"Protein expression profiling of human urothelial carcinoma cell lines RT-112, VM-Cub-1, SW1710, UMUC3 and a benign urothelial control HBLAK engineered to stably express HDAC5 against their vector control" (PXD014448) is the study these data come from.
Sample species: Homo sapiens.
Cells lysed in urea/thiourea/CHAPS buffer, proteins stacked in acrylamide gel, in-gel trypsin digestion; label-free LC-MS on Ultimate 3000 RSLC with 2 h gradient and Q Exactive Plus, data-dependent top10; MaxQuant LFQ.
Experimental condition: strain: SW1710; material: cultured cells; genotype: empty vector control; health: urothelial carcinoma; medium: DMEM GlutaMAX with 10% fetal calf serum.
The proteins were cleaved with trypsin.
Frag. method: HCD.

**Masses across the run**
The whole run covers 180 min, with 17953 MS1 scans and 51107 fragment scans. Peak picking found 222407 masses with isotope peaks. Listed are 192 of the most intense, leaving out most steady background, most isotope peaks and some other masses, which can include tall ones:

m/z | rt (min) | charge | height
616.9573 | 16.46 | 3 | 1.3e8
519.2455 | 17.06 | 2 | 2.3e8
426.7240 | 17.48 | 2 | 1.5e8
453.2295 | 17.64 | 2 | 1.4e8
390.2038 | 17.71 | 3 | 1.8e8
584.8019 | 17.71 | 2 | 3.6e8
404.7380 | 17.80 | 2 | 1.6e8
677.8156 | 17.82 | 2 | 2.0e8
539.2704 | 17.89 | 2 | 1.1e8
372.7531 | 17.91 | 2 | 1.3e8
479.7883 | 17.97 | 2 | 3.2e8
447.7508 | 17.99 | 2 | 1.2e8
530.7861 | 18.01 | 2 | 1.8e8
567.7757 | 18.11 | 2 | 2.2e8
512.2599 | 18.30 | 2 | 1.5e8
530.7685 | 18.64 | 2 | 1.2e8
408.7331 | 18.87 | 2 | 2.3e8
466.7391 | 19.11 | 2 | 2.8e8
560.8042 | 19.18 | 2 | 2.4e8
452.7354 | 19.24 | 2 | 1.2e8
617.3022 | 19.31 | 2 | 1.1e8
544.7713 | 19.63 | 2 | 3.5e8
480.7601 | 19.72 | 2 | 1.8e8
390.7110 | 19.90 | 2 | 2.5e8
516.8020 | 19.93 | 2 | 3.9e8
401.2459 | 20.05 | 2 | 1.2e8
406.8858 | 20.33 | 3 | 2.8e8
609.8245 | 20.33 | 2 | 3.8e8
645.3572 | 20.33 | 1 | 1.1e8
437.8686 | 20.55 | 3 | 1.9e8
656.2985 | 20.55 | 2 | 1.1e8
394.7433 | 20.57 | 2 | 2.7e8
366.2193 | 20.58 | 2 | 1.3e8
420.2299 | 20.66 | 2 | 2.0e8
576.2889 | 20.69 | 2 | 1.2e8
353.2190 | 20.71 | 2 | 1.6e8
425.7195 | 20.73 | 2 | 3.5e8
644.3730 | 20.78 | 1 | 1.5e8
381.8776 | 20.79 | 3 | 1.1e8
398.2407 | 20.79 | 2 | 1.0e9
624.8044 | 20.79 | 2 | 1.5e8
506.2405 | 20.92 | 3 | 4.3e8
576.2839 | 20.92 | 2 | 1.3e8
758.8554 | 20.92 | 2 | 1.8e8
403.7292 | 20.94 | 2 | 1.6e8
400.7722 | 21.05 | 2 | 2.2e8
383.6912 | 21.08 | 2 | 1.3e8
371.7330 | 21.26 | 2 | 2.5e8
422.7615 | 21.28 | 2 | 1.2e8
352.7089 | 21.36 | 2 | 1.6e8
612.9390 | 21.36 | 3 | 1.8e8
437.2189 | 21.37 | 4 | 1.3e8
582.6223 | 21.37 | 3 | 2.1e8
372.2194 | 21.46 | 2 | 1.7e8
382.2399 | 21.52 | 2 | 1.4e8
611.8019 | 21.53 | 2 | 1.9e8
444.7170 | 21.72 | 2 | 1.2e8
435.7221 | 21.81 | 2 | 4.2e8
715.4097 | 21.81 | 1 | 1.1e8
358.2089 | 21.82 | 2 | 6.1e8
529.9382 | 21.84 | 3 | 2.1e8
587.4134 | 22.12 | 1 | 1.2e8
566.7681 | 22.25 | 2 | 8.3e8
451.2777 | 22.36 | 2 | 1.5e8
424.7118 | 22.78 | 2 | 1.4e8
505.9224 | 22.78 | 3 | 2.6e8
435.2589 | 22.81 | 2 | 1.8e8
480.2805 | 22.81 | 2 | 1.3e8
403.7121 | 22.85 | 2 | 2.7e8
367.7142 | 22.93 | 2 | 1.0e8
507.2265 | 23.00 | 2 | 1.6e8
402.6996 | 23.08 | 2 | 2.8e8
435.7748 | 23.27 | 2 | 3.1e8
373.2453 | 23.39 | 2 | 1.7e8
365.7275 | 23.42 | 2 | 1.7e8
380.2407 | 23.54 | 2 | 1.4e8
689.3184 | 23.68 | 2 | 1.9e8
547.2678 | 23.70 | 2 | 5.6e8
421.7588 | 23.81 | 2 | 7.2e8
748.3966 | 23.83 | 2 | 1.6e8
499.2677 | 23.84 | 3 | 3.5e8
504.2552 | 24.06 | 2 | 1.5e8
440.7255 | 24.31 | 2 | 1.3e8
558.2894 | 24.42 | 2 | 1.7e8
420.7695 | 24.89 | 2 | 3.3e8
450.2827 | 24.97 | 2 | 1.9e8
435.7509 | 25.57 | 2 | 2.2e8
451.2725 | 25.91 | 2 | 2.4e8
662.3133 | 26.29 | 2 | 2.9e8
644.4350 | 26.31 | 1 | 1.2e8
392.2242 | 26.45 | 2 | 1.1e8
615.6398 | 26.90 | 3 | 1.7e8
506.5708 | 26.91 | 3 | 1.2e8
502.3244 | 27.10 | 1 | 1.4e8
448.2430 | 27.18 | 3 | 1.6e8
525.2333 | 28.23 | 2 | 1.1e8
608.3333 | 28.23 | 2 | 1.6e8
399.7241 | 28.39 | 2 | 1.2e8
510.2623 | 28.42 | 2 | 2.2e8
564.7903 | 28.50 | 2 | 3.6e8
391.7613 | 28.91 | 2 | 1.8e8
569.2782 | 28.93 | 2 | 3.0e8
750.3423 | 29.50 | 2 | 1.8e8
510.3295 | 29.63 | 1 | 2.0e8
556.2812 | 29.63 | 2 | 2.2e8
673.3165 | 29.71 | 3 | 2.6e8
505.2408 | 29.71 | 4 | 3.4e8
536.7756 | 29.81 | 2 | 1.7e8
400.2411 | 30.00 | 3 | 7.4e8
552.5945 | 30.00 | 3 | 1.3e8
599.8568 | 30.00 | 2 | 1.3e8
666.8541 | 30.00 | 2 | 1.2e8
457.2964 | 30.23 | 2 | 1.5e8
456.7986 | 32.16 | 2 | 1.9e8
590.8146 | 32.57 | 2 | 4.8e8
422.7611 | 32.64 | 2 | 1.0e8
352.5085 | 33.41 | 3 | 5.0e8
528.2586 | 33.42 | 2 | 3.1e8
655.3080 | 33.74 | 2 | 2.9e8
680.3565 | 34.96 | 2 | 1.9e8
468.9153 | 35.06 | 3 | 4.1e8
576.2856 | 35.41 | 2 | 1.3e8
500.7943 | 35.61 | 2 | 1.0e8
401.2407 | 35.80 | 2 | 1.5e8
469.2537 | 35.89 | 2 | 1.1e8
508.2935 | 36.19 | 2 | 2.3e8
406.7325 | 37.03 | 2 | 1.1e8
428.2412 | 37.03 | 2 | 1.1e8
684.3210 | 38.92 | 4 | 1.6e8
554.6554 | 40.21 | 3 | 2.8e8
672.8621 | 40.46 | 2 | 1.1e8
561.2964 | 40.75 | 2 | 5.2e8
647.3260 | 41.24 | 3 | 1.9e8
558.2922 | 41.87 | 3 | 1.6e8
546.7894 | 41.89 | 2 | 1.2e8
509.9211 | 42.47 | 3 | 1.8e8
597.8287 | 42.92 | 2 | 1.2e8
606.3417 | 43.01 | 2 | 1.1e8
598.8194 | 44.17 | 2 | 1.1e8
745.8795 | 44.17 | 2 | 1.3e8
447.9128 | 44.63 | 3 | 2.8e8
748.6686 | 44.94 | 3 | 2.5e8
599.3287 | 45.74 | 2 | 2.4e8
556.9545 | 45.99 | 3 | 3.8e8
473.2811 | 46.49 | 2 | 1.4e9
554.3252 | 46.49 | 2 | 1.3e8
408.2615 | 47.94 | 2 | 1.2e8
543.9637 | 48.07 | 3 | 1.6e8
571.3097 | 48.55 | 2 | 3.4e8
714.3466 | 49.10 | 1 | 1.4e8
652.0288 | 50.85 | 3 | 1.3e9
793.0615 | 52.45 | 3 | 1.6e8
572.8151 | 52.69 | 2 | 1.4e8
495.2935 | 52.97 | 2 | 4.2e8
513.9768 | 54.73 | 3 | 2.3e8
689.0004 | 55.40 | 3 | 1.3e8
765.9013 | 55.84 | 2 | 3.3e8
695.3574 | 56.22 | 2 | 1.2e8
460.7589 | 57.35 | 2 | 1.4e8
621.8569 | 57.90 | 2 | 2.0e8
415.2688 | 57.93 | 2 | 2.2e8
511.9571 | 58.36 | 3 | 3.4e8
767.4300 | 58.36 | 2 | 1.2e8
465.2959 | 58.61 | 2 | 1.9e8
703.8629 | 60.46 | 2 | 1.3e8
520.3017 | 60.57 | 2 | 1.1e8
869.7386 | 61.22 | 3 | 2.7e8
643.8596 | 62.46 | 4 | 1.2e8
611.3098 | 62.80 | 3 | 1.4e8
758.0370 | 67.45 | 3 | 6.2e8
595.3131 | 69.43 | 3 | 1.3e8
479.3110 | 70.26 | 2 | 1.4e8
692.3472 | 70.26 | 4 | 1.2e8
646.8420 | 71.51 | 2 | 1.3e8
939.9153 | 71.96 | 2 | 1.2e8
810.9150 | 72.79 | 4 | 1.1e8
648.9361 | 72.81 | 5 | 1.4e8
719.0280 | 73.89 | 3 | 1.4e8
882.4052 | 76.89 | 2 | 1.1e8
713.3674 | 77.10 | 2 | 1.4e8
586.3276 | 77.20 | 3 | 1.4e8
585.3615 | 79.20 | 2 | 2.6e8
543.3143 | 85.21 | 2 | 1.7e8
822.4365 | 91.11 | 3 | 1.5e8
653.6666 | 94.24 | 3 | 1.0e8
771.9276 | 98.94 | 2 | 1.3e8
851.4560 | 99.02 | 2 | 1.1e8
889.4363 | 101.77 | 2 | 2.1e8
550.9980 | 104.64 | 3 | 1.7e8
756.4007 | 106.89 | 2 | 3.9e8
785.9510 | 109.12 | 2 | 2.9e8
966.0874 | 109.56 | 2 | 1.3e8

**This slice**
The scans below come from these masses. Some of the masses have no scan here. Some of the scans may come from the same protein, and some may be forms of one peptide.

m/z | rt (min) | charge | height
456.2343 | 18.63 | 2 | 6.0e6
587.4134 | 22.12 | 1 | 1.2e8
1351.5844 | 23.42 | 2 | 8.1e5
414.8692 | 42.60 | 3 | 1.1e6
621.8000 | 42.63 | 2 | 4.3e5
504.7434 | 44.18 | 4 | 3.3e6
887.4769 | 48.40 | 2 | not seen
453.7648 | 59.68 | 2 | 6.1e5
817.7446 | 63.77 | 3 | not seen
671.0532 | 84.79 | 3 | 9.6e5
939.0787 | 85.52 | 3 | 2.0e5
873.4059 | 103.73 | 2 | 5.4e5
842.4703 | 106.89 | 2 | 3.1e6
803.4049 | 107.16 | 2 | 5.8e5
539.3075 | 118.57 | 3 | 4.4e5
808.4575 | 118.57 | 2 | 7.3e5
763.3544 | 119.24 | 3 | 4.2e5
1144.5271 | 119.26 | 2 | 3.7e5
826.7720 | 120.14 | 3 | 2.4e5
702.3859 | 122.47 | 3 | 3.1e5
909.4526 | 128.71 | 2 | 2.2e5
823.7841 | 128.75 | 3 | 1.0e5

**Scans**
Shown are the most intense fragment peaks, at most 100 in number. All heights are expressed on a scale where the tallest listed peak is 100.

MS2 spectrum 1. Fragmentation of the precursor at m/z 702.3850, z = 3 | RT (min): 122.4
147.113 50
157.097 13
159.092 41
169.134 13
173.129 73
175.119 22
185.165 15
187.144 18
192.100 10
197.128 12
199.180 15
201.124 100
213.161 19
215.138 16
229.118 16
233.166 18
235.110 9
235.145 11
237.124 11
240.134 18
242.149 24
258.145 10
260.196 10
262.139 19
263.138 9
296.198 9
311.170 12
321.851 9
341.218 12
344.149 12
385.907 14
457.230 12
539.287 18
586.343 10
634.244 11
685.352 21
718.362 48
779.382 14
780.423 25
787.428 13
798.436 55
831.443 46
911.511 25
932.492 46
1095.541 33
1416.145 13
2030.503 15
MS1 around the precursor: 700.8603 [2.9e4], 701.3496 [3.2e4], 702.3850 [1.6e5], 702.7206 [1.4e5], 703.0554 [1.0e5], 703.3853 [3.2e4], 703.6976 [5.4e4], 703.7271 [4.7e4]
Fragment matches: y1 (147.113) | internal LV-28 (185.165) | internal TI-28 (187.144) | internal TI-18 (197.128) | internal DI-28 (201.124) | internal LV (213.161) | internal TI (215.138) | internal DI (229.118) | internal VY-28 (235.145) | b2-18 (240.134) | internal IQ (242.149) | b2 (258.145) | y2 (262.139) | internal VY (263.138) | b3-18 (311.170) | internal IDDL (457.230) | b5-18 (539.287) | b6 (685.352) | y6 (718.362) | b7-18 (780.423) | b7 (798.436) | y7 (831.443) | b8 (911.511) | y8 (932.492) | y9 (1095.541)
Plausible peptides:
1) EKADIQLLVYTIDDLIDK, secure

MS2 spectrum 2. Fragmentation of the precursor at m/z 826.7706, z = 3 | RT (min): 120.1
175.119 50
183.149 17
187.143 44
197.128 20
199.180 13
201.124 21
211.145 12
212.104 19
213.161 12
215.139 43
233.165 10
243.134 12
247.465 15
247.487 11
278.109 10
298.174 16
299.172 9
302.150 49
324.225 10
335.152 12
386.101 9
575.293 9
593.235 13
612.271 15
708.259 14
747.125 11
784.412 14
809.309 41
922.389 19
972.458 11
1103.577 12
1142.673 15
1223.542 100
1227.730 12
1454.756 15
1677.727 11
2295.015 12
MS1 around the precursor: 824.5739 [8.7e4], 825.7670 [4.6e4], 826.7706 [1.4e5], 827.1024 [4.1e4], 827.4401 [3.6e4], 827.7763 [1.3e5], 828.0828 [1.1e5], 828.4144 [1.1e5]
Fragment matches: y1 (175.119) | internal PL-28 (183.149) | a2 (187.143) | b2-18 (197.128) | internal LS (201.124) | internal PL (211.145) | b2 (215.139) | internal EI (243.134) | internal PGF (302.150) | internal PLL (324.225) | y2 (335.152) | y4 (593.235) | y10^2 (612.271) | y5 (708.259) | y6 (809.309) | y7 (922.389) | b10 (1142.673) | y10 (1223.542)
Plausible peptides:
1) TLSLKPLLFEIPGFLTDEEC(+57.02)R, probable

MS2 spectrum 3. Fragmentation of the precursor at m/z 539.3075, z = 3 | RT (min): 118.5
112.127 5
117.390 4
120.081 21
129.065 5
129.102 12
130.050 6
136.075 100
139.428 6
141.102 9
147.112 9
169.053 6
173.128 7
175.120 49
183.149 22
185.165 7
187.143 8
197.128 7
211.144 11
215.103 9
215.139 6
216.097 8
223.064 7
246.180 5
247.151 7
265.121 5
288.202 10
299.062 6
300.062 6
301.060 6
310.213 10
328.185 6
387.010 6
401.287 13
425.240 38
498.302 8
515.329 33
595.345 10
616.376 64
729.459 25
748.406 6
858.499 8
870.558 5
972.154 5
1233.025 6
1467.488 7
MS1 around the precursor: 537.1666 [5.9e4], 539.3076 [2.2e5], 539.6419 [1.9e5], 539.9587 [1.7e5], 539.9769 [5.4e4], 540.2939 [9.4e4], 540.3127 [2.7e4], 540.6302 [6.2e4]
Fragment matches: Y immonium (136.075) | a2 (141.102) | y1 (175.120) | internal PL-28 (183.149) | internal LT-28 (187.143) | internal LT-18 (197.128) | internal PL (211.144) | internal VD (215.103) | internal LT (215.139) | internal TN (216.097) | y2 (288.202) | internal PLV (310.213) | internal LVD (328.185) | y3 (401.287) | internal PLVD (425.240) | y4-17 (498.302) | y4 (515.329) | b6 (595.345) | y5 (616.376) | y6 (729.459) | y7 (858.499)
Plausible peptides:
1) APLVDVYELTNLLR, secure

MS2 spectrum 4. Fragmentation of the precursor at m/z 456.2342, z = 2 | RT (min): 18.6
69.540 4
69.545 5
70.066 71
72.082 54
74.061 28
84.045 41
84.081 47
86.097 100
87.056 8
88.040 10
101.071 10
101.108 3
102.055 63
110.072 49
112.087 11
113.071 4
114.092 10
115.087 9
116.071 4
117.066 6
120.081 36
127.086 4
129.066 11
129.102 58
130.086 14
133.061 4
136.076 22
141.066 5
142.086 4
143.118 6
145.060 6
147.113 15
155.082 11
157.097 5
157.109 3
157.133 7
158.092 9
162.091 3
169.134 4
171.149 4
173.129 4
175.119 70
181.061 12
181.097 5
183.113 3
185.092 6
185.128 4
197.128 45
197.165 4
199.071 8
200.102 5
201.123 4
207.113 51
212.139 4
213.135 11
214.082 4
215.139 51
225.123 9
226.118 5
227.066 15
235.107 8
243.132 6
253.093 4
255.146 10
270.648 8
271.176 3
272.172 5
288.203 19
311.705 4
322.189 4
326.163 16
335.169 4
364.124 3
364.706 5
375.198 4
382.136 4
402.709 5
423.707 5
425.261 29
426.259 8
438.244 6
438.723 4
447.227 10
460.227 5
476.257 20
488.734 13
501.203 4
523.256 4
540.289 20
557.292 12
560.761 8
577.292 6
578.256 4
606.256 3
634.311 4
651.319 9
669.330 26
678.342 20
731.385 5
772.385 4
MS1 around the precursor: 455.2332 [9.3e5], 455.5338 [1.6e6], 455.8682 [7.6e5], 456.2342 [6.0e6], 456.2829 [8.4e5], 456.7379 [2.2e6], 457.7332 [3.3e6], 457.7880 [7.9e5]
Fragment matches: E-18 immonium (84.045) | L/I immonium (86.097) | D immonium (88.040) | a1 (102.055) | H immonium (110.072) | R-17 immonium (112.087) | y1-18 (157.109) | y1-17 (158.092) | y1 (175.119) | a2 (215.139) | b2-18 (225.123) | b2 (243.132) | y4^2 (270.648) | y2-17 (271.176) | y2 (288.203) | y5-18^2 (326.163) | y5^2 (335.169) | internal EDH-18 (364.124) | internal EDH (382.136) | y3 (425.261) | prec-18^2 (447.227) | y4-17 (523.256) | y4 (540.289) | b5-18 (606.256) | y5-18 (651.319) | y5 (669.330)
Plausible peptides:
1) ELEDHIR, secure

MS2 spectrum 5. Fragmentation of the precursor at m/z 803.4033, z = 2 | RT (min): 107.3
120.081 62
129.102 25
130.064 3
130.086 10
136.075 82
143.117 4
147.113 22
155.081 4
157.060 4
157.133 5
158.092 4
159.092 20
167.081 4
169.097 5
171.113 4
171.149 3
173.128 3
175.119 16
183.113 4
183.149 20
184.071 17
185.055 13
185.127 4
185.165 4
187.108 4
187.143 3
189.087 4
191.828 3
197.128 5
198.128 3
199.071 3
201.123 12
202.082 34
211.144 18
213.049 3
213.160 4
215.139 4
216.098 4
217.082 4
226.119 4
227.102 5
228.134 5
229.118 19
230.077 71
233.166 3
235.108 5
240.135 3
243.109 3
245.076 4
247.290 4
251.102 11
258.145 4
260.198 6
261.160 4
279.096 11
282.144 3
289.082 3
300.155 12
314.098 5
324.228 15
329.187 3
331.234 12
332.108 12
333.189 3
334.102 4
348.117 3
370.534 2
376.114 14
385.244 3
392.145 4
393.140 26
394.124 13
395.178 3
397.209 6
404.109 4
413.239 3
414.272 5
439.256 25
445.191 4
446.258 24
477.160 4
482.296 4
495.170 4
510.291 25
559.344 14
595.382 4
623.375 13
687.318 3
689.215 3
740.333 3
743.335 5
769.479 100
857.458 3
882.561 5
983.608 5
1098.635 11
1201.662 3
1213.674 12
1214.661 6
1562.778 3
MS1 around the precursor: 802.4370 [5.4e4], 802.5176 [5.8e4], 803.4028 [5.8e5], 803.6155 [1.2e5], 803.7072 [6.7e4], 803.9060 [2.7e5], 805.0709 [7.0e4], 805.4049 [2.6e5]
Fragment matches: y1-18 (129.102) | y1-17 (130.086) | Y immonium (136.075) | y1 (147.113) | internal AL-28 (157.133) | internal IP-28 (183.149) | internal AL (185.127) | internal TI-28 (187.143) | internal DT-28 (189.087) | internal TI-18 (197.128) | internal DT-18 (199.071) | internal LD-28 (201.123) | a2 (202.082) | internal IP (211.144) | b2-17 (213.049) | internal TI (215.139) | internal DT (217.082) | internal LD (229.118) | b2 (230.077) | internal DY-28 (251.102) | y2 (260.198) | internal DY (279.096) | internal LDA (300.155) | internal DDT-18 (314.098) | internal IPI (324.228) | y3 (331.234) | internal DDT (332.108) | b3-17 (376.114) | y7^2 (385.244) | b3 (393.140) | internal DYD (394.124) | internal ILDA (413.239) | internal PILD (439.256) | internal DDTI (445.191) | y4 (446.258) | internal YDDT (495.170) | internal PILDA (510.291) | y5 (559.344) | internal PILDAL (623.375) | y7 (769.479) | y8 (882.561) | y9 (983.608) | y10 (1098.635) | y11 (1213.674)
Plausible peptides:
1) NDYDDTIPILDALK, secure

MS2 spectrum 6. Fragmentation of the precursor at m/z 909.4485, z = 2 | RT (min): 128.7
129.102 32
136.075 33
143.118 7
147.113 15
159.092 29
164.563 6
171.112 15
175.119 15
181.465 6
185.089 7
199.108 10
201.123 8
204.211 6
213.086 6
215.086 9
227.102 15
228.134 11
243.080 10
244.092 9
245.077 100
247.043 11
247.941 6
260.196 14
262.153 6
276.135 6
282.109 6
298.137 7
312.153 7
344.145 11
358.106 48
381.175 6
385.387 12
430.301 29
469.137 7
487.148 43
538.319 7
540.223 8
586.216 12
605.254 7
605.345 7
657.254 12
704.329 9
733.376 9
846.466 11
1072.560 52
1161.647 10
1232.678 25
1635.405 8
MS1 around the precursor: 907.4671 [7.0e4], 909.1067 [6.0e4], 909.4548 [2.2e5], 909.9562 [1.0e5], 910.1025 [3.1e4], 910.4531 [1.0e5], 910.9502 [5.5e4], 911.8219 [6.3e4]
Fragment matches: y1-18 (129.102) | y1 (147.113) | a2 (215.086) | b2 (243.080) | y2 (260.196) | internal VDE (344.145) | b3 (358.106) | y4 (430.301) | b4-18 (469.137) | b4 (487.148) | b5 (586.216) | b6 (657.254) | y10 (1161.647) | y11 (1232.678)
Plausible peptides:
1) C(+39.99)VDEVAFQEEVVAVLK, favoured

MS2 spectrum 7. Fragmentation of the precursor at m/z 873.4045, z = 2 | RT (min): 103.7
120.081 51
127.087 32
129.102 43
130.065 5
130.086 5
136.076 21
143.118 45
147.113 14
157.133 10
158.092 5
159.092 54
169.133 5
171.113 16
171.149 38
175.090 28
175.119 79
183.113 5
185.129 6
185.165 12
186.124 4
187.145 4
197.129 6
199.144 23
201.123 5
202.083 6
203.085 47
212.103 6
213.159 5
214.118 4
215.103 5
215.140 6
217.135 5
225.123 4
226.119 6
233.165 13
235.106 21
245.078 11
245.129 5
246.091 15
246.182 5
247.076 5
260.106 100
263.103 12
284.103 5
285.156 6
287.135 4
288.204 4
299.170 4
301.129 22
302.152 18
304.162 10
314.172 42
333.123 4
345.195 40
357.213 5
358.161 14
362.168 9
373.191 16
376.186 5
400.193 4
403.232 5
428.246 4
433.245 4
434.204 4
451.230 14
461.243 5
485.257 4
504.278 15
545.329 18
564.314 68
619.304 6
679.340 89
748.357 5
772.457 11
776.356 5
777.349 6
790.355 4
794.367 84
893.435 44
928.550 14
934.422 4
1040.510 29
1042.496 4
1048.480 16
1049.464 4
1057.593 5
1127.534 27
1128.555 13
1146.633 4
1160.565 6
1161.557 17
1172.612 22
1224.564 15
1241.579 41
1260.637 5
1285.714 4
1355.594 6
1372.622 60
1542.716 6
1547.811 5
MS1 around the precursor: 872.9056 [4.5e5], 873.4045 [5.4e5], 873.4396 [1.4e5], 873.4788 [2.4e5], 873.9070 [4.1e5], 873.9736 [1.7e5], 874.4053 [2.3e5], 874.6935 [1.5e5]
Fragment matches: F immonium (120.081) | y1-17 (158.092) | y1 (175.119) | a2 (235.106) | b2 (263.103) | y2-17 (287.135) | y2 (304.162) | internal DIE (358.161) | b3 (376.186) | y3-17 (434.204) | y3 (451.230) | y4 (564.314) | y5 (679.340) | b13-18^2 (777.349) | b9-18 (1049.464) | y10 (1241.579)
Plausible peptides:
1) FDIEMSMRGDIFER, secure

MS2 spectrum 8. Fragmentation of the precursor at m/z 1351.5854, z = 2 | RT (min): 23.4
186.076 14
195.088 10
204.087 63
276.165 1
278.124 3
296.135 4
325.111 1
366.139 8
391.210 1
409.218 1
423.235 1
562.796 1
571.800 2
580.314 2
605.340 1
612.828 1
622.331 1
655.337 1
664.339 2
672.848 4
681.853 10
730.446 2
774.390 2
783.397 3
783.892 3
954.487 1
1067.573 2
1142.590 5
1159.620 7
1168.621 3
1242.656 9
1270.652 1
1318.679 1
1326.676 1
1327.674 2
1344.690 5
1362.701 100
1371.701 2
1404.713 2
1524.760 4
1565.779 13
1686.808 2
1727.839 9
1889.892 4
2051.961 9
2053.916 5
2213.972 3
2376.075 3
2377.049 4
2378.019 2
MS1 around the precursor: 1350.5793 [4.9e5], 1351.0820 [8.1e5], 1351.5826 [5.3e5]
Fragment matches: ox HexNAc-H2O (186.076) | b2 (195.088) | ox HexNAc (204.087) | y2 (276.165) | b3-18 (278.124) | b3 (296.135) | ox HexHexNAc (366.139) | b4-18 (391.210) | b4 (409.218) | y3 (423.235) | Y0^2 (580.314) | b6-18 (605.340) | Y1^2 (681.853) | Y2^2 (783.397) | Y2^2 M+1 (783.892) | Y0 (1159.620) | Y1 (1362.701) | Y2 (1565.779) | Y3 (1727.839) | Y4 (1889.892)
Plausible peptides:
1) GHTLTLN(+1540.53)FTR picked at isotope +2, probable

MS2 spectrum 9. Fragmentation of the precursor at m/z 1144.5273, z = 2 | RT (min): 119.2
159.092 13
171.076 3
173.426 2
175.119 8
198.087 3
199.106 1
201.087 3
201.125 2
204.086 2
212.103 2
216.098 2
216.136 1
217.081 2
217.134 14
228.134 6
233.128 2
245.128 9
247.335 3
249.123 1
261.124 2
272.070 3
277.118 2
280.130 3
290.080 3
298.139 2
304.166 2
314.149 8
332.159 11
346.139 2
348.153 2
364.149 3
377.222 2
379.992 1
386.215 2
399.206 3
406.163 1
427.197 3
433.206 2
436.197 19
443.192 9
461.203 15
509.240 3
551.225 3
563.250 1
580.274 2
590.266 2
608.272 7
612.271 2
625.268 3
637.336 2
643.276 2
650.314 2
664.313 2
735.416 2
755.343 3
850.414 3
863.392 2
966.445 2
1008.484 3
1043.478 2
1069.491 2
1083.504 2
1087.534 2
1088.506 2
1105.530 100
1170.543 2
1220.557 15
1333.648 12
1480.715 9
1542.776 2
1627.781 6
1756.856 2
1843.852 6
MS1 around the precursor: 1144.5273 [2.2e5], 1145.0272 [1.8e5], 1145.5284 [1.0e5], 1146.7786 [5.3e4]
Fragment matches: y1 (175.119) | b2 (201.087) | internal SE (217.081) | internal PF-28 (217.134) | internal PF (245.128) | internal EF-28 (249.123) | internal EF (277.118) | b3-18 (280.130) | b3 (298.139) | internal PFS-18 (314.149) | internal PFS (332.159) | internal FSE-18 (346.139) | internal FSE (364.149) | b4-18 (427.197) | y3 (436.197) | internal PFSE (461.203) | y4 (551.225) | internal PFSEF (608.272) | b6-18 (643.276) | y5 (664.313) | internal PFSEFF (755.343) | y7 (850.414) | y9 (1008.484) | y10-17 (1088.506) | y10 (1105.530) | y11 (1220.557) | y12 (1333.648) | y13 (1480.715) | y14 (1627.781) | y16 (1843.852)
Plausible peptides:
1) EAPFSEFFLDPGTSVLDTC(+57.02)R, secure

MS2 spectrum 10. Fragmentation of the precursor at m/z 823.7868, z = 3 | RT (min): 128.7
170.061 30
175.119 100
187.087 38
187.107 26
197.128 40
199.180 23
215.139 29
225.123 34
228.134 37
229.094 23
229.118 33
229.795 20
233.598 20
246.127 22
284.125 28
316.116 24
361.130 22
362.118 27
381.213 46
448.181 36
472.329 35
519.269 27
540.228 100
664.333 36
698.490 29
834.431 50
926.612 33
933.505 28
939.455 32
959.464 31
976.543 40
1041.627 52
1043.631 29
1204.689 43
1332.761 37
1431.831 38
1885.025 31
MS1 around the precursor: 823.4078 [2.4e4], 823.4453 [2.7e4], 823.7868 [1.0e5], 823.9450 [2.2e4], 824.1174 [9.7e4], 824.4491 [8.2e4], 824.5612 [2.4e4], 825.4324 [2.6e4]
Fragment matches: y1 (175.119) | b2-18 (187.087) | internal PAD (284.125) | internal PPSV (381.213) | y4 (472.329) | b7-18 (664.333) | y6 (698.490) | y8 (926.612) | b10 (939.455) | y9 (1041.627) | y10 (1204.689) | y11 (1332.761) | y12 (1431.831) | y17 (1885.025)
Plausible peptides:
1) GFPPSVPADAVVQYDVELIALIR, probable

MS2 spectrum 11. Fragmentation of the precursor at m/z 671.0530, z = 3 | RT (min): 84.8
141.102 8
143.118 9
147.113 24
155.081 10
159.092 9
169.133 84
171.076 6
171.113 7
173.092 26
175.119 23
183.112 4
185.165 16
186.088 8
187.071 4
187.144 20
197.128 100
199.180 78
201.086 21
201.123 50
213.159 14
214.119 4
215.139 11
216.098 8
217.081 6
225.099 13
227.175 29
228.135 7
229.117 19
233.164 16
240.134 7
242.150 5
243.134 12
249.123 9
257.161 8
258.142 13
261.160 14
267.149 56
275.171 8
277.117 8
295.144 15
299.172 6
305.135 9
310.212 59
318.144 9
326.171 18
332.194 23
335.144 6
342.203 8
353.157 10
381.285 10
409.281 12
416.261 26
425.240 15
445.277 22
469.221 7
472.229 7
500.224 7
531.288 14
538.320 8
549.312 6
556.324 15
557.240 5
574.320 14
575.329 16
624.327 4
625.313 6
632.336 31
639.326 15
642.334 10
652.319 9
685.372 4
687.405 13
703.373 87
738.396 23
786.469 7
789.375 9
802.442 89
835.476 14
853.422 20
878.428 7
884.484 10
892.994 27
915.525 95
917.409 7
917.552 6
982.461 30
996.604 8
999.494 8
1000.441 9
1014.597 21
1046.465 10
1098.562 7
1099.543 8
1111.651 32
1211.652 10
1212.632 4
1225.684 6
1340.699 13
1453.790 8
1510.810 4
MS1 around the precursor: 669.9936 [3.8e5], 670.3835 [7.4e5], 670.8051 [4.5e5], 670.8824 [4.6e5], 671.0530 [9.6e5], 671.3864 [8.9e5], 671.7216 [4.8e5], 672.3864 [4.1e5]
Fragment matches: y1 (147.113) | a2 (199.180) | b2 (227.175) | y2-18 (257.161) | y2-17 (258.142) | y2 (275.171) | internal LGQ (299.172) | internal PLV (310.212) | y3 (332.194) | b3 (342.203) | b4-18 (425.240) | y4 (445.277) | y10^2 (556.324) | y5 (574.320) | y6 (687.405) | y7 (786.469) | y15^2 (835.476) | y16-17^2 (884.484) | y16^2 (892.994) | y9 (996.604) | y10 (1111.651) | b11 (1225.684)
Plausible peptides:
1) IIDTSLTRDPLVIELGQK, secure
Likely co-fragmented peptide: DIPVLVATDVAAR [z=2] - y1 (175.119) | b2 (229.117) | b3 (326.171) | y4 (416.261) | y5 (531.288) | b5 (538.320) | y6 (632.336) | y7 (703.373) | y8 (802.442) | y9 (915.525) | y10 (1014.597)

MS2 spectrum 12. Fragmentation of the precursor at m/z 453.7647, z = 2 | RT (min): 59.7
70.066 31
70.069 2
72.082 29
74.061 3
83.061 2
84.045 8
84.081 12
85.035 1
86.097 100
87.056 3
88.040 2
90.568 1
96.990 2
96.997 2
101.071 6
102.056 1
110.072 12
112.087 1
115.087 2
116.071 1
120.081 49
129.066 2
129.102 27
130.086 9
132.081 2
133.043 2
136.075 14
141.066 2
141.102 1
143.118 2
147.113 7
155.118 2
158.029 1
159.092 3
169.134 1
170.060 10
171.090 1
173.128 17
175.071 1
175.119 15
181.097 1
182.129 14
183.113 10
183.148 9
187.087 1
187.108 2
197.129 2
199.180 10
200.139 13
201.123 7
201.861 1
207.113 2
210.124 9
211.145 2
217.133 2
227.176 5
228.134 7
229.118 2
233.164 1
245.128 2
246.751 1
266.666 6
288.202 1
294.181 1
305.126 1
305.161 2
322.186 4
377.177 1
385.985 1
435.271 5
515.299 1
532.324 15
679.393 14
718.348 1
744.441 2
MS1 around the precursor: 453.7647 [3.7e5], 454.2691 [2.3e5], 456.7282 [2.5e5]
Fragment matches: P immonium (70.066) | V immonium (72.082) | Q-17 immonium (84.045) | L/I immonium (86.097) | a1 (101.071) | R-17 immonium (112.087) | F immonium (120.081) | y1 (175.119) | internal PL-28 (183.148) | a2 (200.139) | b2-18 (210.124) | internal PL (211.145) | internal FP-28 (217.133) | b2 (228.134) | internal FP (245.128) | y4^2 (266.666) | y2-17 (305.161) | y2 (322.186) | y3 (435.271) | y4-17 (515.299) | y4 (532.324) | y5 (679.393)
Plausible peptides:
1) QVFPLFR, secure

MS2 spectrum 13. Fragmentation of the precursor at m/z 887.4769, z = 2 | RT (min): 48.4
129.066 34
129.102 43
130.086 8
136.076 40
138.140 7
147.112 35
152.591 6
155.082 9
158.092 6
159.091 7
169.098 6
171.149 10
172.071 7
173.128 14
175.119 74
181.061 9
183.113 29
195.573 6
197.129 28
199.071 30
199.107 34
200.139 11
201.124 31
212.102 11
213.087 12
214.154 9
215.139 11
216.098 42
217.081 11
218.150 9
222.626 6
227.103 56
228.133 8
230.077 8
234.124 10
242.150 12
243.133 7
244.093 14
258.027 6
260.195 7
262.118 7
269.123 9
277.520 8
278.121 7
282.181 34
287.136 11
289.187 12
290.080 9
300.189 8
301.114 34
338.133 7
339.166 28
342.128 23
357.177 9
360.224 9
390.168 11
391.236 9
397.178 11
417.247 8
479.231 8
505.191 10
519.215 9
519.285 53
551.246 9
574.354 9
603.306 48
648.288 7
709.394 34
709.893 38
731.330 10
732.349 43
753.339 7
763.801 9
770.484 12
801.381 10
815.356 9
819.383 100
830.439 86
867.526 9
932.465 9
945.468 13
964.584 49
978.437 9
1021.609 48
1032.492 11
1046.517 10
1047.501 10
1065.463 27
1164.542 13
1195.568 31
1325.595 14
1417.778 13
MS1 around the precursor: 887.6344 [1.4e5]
Fragment matches: y1-18 (129.102) | y1-17 (130.086) | y1 (147.112) | internal GGG (172.071) | y2-18 (200.139) | y2-17 (201.124) | internal PGG (212.102) | a2 (214.154) | y2 (218.150) | b2 (242.150) | internal PGGG (269.123) | y3 (289.187) | b3-18 (339.166) | b3 (357.177) | y4 (360.224) | internal PPPV (391.236) | b6-17 (551.246) | y6 (574.354) | y16^2 (709.394) | y16^2 M+1 (709.893) | y8 (770.484) | y9 (867.526) | y10 (964.584) | y11 (1021.609) | y16 (1417.778)
Plausible peptides:
1) QLDPGGGQGPPPVTLAAAK, secure
Likely co-fragmented peptide: ADNFEYSDPVDGSISR [z=2] - y1 (175.119) | b3 (301.114) | y5 (519.285) | y8 (830.439) | y9 (945.468) | y10 (1032.492)

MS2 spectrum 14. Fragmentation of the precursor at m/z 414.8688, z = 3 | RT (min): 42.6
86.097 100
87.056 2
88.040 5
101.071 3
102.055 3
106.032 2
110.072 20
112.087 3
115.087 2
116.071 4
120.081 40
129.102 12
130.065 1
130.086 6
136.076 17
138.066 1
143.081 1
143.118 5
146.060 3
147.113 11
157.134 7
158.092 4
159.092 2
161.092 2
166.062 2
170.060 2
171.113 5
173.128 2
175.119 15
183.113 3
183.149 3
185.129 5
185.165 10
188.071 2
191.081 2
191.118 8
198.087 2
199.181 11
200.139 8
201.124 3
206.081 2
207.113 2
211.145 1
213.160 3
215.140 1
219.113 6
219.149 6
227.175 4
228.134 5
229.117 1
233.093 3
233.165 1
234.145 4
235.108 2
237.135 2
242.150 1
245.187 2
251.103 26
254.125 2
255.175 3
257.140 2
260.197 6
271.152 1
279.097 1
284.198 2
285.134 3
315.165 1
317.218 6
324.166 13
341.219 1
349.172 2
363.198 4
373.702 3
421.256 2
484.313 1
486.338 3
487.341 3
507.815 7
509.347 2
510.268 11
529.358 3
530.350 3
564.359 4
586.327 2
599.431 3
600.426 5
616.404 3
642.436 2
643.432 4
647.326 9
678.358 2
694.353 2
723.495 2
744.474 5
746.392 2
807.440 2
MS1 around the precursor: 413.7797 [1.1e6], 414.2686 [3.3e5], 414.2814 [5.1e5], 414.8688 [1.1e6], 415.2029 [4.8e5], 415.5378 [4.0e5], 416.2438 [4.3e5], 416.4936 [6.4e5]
Fragment matches: a1 (88.040) | H immonium (110.072) | R-17 immonium (112.087) | F immonium (120.081) | Y immonium (136.076) | y1-17 (158.092) | y1 (175.119) | a2 (251.103) | b2 (279.097) | y5-18^2 (315.165) | y5^2 (324.166) | y3 (363.198) | y6^2 (373.702) | y4 (510.268) | y5 (647.326) | y6 (746.392)
Plausible peptides:
1) DYAFVHFTSR, secure

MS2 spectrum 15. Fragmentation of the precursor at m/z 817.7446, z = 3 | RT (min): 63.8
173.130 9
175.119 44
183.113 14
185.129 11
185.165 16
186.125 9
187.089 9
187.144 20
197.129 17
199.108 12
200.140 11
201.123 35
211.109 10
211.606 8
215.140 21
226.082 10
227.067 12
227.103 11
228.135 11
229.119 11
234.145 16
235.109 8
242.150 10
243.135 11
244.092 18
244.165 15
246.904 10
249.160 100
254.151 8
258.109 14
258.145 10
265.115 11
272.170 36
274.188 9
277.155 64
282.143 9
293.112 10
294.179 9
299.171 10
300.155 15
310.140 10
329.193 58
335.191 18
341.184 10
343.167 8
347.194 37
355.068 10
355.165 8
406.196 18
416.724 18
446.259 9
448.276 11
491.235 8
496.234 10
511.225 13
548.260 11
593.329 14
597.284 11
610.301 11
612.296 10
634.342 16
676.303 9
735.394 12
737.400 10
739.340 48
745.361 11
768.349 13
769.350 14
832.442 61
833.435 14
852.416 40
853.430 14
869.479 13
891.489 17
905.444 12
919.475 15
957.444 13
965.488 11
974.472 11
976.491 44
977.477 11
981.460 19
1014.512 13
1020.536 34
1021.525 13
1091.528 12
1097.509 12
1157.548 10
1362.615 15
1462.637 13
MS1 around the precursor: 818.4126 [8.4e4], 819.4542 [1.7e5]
Fragment matches: y2 (234.145) | a2 (249.160) | internal LGS (258.145) | b2 (277.155) | internal EVA-18 (282.143) | internal EVA (300.155) | y3 (335.191) | b3 (406.196) | y8^2 (416.724) | y4 (448.276) | y6 (634.342) | y7 (735.394) | y8 (832.442) | y9 (919.475) | y10 (976.491) | y20-18^2 (1014.512)
Plausible peptides:
1) LYEVAIDGKEEDLGSPTGELTSK, secure

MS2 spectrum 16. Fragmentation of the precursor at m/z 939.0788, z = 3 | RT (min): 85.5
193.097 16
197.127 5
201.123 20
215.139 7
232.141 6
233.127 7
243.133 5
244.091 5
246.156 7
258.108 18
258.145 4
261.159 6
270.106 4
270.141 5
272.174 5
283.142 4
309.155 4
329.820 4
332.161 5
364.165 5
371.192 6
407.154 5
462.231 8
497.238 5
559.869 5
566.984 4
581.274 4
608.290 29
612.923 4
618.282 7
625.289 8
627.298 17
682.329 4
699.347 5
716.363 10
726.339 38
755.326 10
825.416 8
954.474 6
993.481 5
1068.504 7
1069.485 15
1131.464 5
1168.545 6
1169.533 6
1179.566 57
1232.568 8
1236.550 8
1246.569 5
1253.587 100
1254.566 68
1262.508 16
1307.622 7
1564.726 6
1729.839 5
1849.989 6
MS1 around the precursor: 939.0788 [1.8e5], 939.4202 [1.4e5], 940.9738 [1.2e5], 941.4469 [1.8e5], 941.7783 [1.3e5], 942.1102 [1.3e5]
Fragment matches: y2 (246.156) | y4 (462.231) | y5 (625.289) | y6 (726.339) | b6 (755.326) | y7 (825.416) | y9 (1068.504) | y11-18 (1236.550) | y11 (1254.566) | b10 (1262.508)
Plausible peptides:
1) GWTWHSPSC(+57.02)YWLGEDQVTYSEAR, probable

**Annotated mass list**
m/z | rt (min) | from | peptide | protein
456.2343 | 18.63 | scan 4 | ELEDHIR | APOL2
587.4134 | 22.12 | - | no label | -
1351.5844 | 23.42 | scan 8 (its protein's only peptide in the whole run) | GHTLTLN(+1540.53)FTR picked at isotope +2 | LAMP1 (rests on one peptide)
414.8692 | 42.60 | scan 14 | DYAFVHFTSR | RBM47
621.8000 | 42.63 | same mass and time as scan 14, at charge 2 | DYAFVHFTSR | RBM47
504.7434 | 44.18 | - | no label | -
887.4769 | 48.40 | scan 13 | QLDPGGGQGPPPVTLAAAK | ITGA3
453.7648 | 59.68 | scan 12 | QVFPLFR | SMG8
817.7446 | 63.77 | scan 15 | LYEVAIDGKEEDLGSPTGELTSK | SMG8
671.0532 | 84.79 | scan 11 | IIDTSLTRDPLVIELGQK | FKBP11
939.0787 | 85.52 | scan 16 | GWTWHSPSC(+57.02)YWLGEDQVTYSEAR | MRC2
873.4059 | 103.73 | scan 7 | FDIEMSMRGDIFER | NLN
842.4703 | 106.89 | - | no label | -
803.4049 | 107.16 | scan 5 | NDYDDTIPILDALK | MALT1
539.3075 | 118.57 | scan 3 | APLVDVYELTNLLR | MALT1
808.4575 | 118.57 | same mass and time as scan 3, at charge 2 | APLVDVYELTNLLR | MALT1
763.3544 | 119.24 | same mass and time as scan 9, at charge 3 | EAPFSEFFLDPGTSVLDTC(+57.02)R | YARS2
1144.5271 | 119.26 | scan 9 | EAPFSEFFLDPGTSVLDTC(+57.02)R | YARS2
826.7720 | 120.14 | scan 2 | TLSLKPLLFEIPGFLTDEEC(+57.02)R | P4HTM
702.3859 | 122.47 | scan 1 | EKADIQLLVYTIDDLIDK | ABHD10
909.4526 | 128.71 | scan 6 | C(+39.99)VDEVAFQEEVVAVLK (uncertain) | RFC4, if the peptide is right
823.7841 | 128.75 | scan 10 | GFPPSVPADAVVQYDVELIALIR | FKBP11

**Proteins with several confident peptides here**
- Scans 3 and 5: 2 peptides of Mucosa-associated lymphoid tissue lymphoma translocation protein 1 (MALT1, Q9UDY8). These scans cover residues 361-374 and 468-481 of its 824 residues.
- Scans 10 and 11: 2 peptides of Peptidyl-prolyl cis-trans isomerase FKBP11 (FKBP11, Q9NYL4). These scans cover residues 73-90 and 123-145 of its 201 residues.
- Scans 12 and 15: 2 peptides of Nonsense-mediated mRNA decay factor SMG8 (SMG8, Q8ND04). These scans cover residues 75-81 and 455-477 of its 991 residues.